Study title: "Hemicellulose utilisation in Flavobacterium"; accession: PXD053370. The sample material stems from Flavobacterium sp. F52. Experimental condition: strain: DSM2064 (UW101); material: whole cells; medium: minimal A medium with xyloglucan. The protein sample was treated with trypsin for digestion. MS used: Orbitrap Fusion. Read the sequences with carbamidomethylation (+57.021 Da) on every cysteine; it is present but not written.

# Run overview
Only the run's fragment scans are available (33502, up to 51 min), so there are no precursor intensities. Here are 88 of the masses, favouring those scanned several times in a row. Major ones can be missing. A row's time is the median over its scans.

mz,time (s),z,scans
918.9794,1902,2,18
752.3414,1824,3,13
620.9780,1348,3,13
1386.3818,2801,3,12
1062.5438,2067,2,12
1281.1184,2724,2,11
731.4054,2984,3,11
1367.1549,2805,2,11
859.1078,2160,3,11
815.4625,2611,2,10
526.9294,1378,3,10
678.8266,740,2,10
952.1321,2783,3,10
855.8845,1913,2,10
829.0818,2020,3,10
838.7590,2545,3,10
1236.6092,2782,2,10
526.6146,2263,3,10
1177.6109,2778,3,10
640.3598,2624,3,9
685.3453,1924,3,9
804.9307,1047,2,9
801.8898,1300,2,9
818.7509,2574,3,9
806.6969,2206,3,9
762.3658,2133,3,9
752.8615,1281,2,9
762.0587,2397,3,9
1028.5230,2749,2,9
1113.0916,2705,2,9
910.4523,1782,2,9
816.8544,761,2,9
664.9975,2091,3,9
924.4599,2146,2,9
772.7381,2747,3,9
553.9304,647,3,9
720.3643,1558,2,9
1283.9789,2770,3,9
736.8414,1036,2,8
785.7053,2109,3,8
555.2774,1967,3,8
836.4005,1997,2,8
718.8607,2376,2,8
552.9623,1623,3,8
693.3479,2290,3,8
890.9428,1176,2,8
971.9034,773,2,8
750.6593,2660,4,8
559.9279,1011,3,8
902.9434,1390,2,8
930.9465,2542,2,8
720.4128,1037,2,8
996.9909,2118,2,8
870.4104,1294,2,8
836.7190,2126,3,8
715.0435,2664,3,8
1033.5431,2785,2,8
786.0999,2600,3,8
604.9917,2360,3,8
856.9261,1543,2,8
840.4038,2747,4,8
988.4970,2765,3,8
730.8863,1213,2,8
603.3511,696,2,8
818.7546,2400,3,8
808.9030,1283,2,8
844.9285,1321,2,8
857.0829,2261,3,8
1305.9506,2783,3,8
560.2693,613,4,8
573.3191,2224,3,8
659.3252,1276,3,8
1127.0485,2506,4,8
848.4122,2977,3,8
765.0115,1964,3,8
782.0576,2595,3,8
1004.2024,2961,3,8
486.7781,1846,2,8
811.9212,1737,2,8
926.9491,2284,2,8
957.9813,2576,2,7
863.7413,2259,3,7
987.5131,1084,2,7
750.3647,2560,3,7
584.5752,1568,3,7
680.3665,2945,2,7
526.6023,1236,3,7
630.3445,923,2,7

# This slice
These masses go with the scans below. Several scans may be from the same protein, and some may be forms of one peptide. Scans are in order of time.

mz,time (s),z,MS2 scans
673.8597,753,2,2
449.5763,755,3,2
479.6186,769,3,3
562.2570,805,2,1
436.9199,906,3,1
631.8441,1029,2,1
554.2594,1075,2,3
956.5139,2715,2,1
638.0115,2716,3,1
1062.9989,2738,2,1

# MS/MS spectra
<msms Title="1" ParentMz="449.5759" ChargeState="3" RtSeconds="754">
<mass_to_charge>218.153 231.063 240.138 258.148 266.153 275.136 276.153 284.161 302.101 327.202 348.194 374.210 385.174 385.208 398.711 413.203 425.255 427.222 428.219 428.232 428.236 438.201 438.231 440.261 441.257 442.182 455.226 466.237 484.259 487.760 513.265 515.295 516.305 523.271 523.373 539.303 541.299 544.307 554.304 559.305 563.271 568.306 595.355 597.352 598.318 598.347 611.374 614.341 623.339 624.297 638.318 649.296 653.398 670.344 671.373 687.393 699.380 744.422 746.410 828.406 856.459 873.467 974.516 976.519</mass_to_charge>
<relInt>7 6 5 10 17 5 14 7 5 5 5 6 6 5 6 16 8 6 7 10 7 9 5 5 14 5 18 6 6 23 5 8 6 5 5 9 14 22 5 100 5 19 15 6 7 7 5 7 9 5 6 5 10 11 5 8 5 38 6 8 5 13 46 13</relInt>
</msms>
Peptide call: TGTITEGKPSVEK, 99%
Source protein: Cu2+-exporting ATPase (SAMN02927916_3769, A0ABY0M0I3, Flavobacterium anhuiense)
Peak annotations: 276.153 [y2]; 559.305 [y5]; 687.393 [y6]; 744.422 [y7]; 873.467 [y8]; 974.516 [y9]; 487.760 [y9++]; 544.307 [y10++]; 623.339 [y12++]; 258.148 [y2-H2O]; 541.299 [y5-H2O]; 428.232 [y8-H2O++]; 614.341 [y12-H2O++]; 284.161 [PSV internal]; 413.203 [PSVE internal]

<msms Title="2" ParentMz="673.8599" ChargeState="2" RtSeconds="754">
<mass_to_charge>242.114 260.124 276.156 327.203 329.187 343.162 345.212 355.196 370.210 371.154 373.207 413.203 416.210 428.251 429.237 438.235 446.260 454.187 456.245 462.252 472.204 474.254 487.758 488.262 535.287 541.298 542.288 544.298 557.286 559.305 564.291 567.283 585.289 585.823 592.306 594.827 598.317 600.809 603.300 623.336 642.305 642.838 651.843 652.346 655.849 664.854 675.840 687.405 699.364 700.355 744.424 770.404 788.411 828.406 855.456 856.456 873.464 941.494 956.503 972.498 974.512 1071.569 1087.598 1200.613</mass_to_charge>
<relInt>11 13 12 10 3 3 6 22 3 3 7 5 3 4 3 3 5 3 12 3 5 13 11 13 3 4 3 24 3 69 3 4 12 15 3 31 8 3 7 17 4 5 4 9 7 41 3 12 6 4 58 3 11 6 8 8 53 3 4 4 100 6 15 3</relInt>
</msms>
Same neutral mass as scan 1, in a different charge state and at about the same time. Recurring here: scan 1's y5, y6, y7, y8, y9, y9++, y10++ and y12++.
Peptide call: TGTITEGKPSVEK, 99%
Source protein: Cu2+-exporting ATPase (SAMN02927916_3769, A0ABY0M0I3, Flavobacterium anhuiense)
Peak annotations: 276.156 [y2]; 462.252 [y4]; 559.305 [y5]; 687.405 [y6]; 744.424 [y7]; 873.464 [y8]; 974.512 [y9]; 487.758 [y9++]; 1087.598 [y10]; 544.298 [y10++]; 594.827 [y11++]; 623.336 [y12++]; 260.124 [b3]; 373.207 [b4]; 474.254 [b5]; 603.300 [b6]; 788.411 [b8]; 972.498 [b10]; 1071.569 [b11]; 1200.613 [b12]; 600.809 [b12++]; 541.298 [y5-H2O]; 542.288 [y5-NH3]; 855.456 [y8-H2O]; 956.503 [y9-H2O]; 585.823 [y11-H2O++]; 242.114 [b3-H2O]; 355.196 [b4-H2O]; 456.245 [b5-H2O]; 585.289 [b6-H2O]; 642.305 [b7-H2O]; 770.404 [b8-H2O]; 345.212 [a4]; 446.260 [a5]; 664.854 [precursor-H2O++]; 370.210 [GKPS internal]; 413.203 [PSVE internal]; 416.210 [TEGK internal]; 488.262 [y9++ 13C]; 856.456 [y8-H2O 13C]

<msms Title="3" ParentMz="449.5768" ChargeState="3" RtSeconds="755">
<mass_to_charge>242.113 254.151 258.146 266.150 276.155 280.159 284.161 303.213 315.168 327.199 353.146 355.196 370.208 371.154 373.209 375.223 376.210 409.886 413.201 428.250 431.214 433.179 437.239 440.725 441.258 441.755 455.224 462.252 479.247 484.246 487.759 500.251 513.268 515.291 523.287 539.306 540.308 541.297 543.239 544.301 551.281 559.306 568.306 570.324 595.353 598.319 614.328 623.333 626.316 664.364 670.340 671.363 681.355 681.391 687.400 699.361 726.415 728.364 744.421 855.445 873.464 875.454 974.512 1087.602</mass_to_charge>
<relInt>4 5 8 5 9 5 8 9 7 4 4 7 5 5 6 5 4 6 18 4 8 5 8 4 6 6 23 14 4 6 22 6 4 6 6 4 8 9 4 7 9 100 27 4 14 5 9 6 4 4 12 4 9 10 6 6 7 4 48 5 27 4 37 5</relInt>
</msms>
Same precursor as scan 1 and at about the same time. The peaks in common include scan 1's y5, y6, y7, y8, y9, y9++, y10++ and y12++.
Peptide call: TGTITEGKPSVEK, 99%
Source protein: Cu2+-exporting ATPase (SAMN02927916_3769, A0ABY0M0I3, Flavobacterium anhuiense)
Peak annotations: 276.155 [y2]; 375.223 [y3]; 462.252 [y4]; 559.306 [y5]; 280.159 [y5++]; 687.400 [y6]; 744.421 [y7]; 873.464 [y8]; 437.239 [y8++]; 974.512 [y9]; 487.759 [y9++]; 1087.602 [y10]; 544.301 [y10++]; 623.333 [y12++]; 373.209 [b4]; 258.146 [y2-H2O]; 541.297 [y5-H2O]; 726.415 [y7-H2O]; 855.445 [y8-H2O]; 479.247 [y9-NH3++]; 614.328 [y12-H2O++]; 242.113 [b3-H2O]; 355.196 [b4-H2O]; 266.150 [PSV-H2O internal]; 284.161 [PSV internal]; 315.168 [EGK internal]; 370.208 [GKPS internal]; 413.201 [PSVE internal]

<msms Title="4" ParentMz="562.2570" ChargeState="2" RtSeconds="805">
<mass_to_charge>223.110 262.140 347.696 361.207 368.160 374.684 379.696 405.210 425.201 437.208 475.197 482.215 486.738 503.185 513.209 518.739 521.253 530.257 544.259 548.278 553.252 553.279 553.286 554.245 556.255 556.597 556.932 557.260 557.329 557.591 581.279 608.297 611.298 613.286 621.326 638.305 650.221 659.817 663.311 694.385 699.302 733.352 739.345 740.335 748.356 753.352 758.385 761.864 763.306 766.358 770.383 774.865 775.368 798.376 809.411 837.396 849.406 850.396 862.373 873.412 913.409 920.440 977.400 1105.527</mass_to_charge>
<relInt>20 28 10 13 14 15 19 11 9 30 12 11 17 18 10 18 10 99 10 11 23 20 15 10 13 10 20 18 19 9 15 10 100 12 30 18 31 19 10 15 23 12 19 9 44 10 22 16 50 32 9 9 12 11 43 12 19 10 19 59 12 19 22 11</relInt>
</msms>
Peptide call: SYDHM[+15.9949]LVDK, 99%
Source protein: Small ribosomal subunit protein uS10 (rpsJ, A0ABY0LZJ7, Flavobacterium anhuiense)
Peak annotations: 262.140 [y2]; 361.207 [y3]; 621.326 [y5]; 758.385 [y6]; 379.696 [y6++]; 873.412 [y7]; 437.208 [y7++]; 518.739 [y8++]; 503.185 [b4]; 650.221 [b5]; 763.306 [b6]; 862.373 [b7]; 977.400 [b8]; 557.329 [y5-CH4SO]; 694.385 [y6-CH4SO]; 347.696 [y6-CH4SO++]; 809.411 [y7-CH4SO]; 405.210 [y7-CH4SO++]; 486.738 [y8-CH4SO++]; 798.376 [b7-CH4SO]; 530.257 [precursor-CH4SO++]; 553.252 [precursor-H2O++]; 513.209 [DHM[+15.9949]L internal]

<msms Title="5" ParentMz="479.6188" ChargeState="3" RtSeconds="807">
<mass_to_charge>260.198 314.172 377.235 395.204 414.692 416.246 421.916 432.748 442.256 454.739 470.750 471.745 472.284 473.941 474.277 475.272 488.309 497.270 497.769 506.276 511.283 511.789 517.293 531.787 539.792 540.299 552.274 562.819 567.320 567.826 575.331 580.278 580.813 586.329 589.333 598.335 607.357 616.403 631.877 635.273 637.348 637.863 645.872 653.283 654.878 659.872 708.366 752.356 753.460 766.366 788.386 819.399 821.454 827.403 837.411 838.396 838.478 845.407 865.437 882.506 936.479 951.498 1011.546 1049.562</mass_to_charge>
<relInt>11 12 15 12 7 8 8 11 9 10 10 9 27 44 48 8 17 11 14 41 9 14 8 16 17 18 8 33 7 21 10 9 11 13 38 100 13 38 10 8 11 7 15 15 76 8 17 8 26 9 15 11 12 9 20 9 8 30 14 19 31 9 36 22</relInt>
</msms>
Peptide call: KIAIEEHKEVIK, 99%
Source protein: Zn-ribbon protein (NU08_4224, A0A444VSX8, Flavobacterium anhuiense)
Peak annotations: 260.198 [y2]; 488.309 [y4]; 616.403 [y5]; 753.460 [y6]; 377.235 [y6++]; 882.506 [y7]; 1011.546 [y8]; 506.276 [y8++]; 562.819 [y9++]; 598.335 [y10++]; 654.878 [y11++]; 821.454 [b7]; 475.272 [b8++]; 539.792 [b9++]; 589.333 [b10++]; 645.872 [b11++]; 432.748 [y7-H2O++]; 497.270 [y8-H2O++]; 497.769 [y8-NH3++]; 580.813 [b10-NH3++]; 473.941 [precursor-NH3+++]; 314.172 [AIE internal]; 395.204 [EHK internal]; 474.277 [precursor-NH3+++ 13C]
Probable second peptide in the scan: IGSDNPVTR/2 at m/z 479.75, with 472.284 [y4]; 586.329 [y5]; 788.386 [y7]; 845.407 [y8]

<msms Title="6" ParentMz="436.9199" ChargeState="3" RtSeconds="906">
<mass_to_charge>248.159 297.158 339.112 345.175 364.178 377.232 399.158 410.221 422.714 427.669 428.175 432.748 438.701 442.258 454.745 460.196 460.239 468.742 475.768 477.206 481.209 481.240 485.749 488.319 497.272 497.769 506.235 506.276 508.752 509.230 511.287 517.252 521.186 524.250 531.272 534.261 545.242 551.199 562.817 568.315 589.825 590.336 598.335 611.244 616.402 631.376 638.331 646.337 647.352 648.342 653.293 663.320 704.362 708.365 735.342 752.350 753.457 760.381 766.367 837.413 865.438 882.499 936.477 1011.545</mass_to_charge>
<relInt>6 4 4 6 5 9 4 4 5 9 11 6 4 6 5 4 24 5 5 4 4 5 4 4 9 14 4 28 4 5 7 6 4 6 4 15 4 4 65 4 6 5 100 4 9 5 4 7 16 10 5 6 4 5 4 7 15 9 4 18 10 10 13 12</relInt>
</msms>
Against scan 5, this peptide measures about 128.10 Da lighter. Recurring here: that scan's y5, y6, y6++, y7, y8, y8++, y9++ and y10++.
Peptide call: IAIEEHKEVIK, 99%
Source protein: Zn-ribbon protein (NU08_4224, A0A444VSX8, Flavobacterium anhuiense)
Peak annotations: 616.402 [y5]; 753.457 [y6]; 377.232 [y6++]; 882.499 [y7]; 1011.545 [y8]; 506.276 [y8++]; 562.817 [y9++]; 598.335 [y10++]; 432.748 [y7-H2O++]; 497.272 [y8-H2O++]; 497.769 [y8-NH3++]; 589.825 [y10-NH3++]; 509.230 [IEEH internal]

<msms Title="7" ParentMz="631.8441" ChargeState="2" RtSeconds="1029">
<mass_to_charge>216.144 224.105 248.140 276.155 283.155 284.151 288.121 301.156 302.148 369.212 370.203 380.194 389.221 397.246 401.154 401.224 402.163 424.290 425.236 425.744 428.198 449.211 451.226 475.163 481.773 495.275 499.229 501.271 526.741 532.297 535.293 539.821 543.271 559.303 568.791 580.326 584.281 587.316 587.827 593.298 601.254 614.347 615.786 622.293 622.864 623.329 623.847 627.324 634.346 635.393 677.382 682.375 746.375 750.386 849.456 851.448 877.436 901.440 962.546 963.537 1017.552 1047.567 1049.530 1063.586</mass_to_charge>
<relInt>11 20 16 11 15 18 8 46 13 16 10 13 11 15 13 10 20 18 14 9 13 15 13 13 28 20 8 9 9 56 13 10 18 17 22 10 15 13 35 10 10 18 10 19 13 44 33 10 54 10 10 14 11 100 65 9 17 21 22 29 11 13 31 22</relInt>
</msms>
Peptide call: AQTLVGNKFER, 99%
Source protein: beta-N-acetylhexosaminidase (SAMN02927916_4198, A0ABY0M2J0, Flavobacterium anhuiense)
Peak annotations: 451.226 [y3]; 750.386 [y6]; 849.456 [y7]; 425.236 [y7++]; 962.546 [y8]; 481.773 [y8++]; 1063.586 [y9]; 532.297 [y9++]; 587.316 [y10-H2O++]; 623.329 [precursor-NH3++]

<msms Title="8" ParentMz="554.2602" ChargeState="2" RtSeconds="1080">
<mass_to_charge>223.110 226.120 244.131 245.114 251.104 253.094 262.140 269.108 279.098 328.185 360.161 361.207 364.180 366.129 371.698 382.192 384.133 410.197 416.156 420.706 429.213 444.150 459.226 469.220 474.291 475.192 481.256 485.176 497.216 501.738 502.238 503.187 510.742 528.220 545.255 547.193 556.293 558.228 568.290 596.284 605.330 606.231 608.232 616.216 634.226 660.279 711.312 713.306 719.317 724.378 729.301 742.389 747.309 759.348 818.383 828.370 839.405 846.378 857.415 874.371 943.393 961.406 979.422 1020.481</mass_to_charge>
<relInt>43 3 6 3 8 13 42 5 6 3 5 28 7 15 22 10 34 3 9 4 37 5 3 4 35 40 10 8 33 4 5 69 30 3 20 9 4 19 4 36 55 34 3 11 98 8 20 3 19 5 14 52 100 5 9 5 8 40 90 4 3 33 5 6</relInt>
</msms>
Compared with scan 4, this peptide measures about 15.99 Da lighter. Recurring here: scan 4's b4, y2 and y3. Moved by the same mass: scan 4's b5 to 634.226, b6 to 747.309, b7 to 846.378, b8 to 961.406, y5 to 605.330.
Peptide call: SYDHMLVDK, 99%
Source protein: Small ribosomal subunit protein uS10 (rpsJ, A0ABY0LZJ7, Flavobacterium anhuiense)
Peak annotations: 262.140 [y2]; 361.207 [y3]; 474.291 [y4]; 605.330 [y5]; 742.389 [y6]; 371.698 [y6++]; 857.415 [y7]; 429.213 [y7++]; 1020.481 [y8]; 510.742 [y8++]; 251.104 [b2]; 366.129 [b3]; 503.187 [b4]; 634.226 [b5]; 747.309 [b6]; 846.378 [b7]; 961.406 [b8]; 244.131 [y2-H2O]; 245.114 [y2-NH3]; 724.378 [y6-H2O]; 839.405 [y7-H2O]; 501.738 [y8-H2O++]; 485.176 [b4-H2O]; 616.216 [b5-H2O]; 729.301 [b6-H2O]; 828.370 [b7-H2O]; 943.393 [b8-H2O]; 223.110 [a2]; 475.192 [a4]; 606.231 [a5]; 719.317 [a6]; 818.383 [a7]; 545.255 [precursor-H2O++]; 253.094 [DH internal]; 269.108 [HM internal]; 279.098 [YD internal]; 328.185 [LVD internal]; 382.192 [HML internal]; 384.133 [DHM internal]; 416.156 [YDH internal]; 459.226 [MLVD internal]; 481.256 [HMLV internal]; 497.216 [DHML internal]; 547.193 [YDHM internal]

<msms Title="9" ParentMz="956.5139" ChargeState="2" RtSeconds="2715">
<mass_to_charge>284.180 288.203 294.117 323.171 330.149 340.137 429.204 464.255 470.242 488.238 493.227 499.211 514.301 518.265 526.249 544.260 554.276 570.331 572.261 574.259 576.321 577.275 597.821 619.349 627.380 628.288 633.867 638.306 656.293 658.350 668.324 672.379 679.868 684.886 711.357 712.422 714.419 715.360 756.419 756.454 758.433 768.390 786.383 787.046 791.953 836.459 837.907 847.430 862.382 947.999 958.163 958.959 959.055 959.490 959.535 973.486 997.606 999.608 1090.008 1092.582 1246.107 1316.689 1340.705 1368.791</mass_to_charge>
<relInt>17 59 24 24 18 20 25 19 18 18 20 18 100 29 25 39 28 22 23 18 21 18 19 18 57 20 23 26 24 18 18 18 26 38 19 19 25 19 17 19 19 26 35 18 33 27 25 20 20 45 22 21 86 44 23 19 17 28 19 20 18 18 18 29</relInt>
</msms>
Peptide call: DVDTILEEIKEIPELR, 99%
Peak annotations: 288.203 [y2]; 514.301 [y4]; 627.380 [y5]; 756.419 [y6]; 997.606 [y8]; 1368.791 [y11]; 684.886 [y11++]; 791.953 [y13++]; 544.260 [b5]; 786.383 [b7]; 619.349 [y10-H2O++]; 526.249 [b5-H2O]; 768.390 [b7-H2O]; 947.999 [precursor-NH3++]

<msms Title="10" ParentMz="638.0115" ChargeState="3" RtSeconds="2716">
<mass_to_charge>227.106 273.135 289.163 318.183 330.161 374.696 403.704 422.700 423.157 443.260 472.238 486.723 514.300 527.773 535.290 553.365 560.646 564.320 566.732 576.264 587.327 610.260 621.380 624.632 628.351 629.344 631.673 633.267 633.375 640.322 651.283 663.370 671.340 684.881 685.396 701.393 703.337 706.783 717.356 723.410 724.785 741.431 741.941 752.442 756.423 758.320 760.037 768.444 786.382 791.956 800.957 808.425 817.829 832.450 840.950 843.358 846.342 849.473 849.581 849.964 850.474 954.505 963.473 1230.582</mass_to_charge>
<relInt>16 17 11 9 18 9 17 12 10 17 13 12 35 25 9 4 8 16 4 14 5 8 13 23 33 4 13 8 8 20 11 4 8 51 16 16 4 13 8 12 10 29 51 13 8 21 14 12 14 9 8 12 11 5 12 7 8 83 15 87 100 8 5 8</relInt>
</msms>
The same neutral mass as scan 9, at another charge and at about the same time. Shared peaks include that scan's b7, y4, y6, y11++ and y13++.
Peptide call: DVDTILEEIKEIPELR, 99%
Peak annotations: 514.300 [y4]; 756.423 [y6]; 628.351 [y10++]; 684.881 [y11++]; 741.431 [y12++]; 791.956 [y13++]; 849.473 [y14++]; 786.382 [b7]; 840.950 [y14-NH3++]

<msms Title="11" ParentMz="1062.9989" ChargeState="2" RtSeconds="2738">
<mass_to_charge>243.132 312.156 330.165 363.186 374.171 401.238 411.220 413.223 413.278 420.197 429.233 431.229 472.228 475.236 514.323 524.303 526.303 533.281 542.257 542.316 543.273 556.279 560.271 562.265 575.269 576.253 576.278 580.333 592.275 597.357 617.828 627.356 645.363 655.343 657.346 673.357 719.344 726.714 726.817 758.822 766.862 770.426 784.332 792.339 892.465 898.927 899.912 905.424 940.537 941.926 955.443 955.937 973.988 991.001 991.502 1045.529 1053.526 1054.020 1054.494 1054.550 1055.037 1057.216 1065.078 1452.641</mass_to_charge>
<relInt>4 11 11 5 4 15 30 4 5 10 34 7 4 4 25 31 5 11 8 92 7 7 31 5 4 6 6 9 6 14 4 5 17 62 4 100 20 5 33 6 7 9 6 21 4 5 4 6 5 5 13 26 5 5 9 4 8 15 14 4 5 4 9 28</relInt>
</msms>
Peptide call: LESVIMPGMDFWGELGGMR, 99%
Peak annotations: 420.197 [y4]; 533.281 [y5]; 719.344 [y7]; 905.424 [y8]; 1452.641 [y13]; 726.817 [y13++]; 792.339 [y14++]; 941.926 [y17++]; 243.132 [b2]; 330.165 [b3]; 429.233 [b4]; 542.316 [b5]; 673.357 [b6]; 312.156 [b3-H2O]; 411.220 [b4-H2O]; 524.303 [b5-H2O]; 655.343 [b6-H2O]; 401.238 [a4]; 514.323 [a5]; 645.363 [a6]; 1054.494 [precursor-NH3++]; 431.229 [SVIM internal]

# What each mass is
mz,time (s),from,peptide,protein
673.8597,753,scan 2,TGTITEGKPSVEK,Cu2+-exporting ATPase (A0ABY0M0I3)
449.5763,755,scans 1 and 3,TGTITEGKPSVEK,Cu2+-exporting ATPase (A0ABY0M0I3)
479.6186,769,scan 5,KIAIEEHKEVIK,Zn-ribbon protein (A0A444VSX8)
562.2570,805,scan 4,SYDHM[+15.9949]LVDK,rpsJ
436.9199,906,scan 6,IAIEEHKEVIK,Zn-ribbon protein (A0A444VSX8)
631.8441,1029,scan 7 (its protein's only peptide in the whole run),AQTLVGNKFER,beta-N-acetylhexosaminidase (A0ABY0M2J0) (rests on one peptide)
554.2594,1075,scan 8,SYDHMLVDK,rpsJ
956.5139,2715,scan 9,DVDTILEEIKEIPELR,-
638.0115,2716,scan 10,DVDTILEEIKEIPELR,-
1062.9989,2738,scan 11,LESVIMPGMDFWGELGGMR,-

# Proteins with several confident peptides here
- Scans 5 and 6: 2 peptides of Zn-ribbon protein (NU08_4224, A0A444VSX8, Flavobacterium anhuiense). These scans cover residues 72-83 of its 259 residues.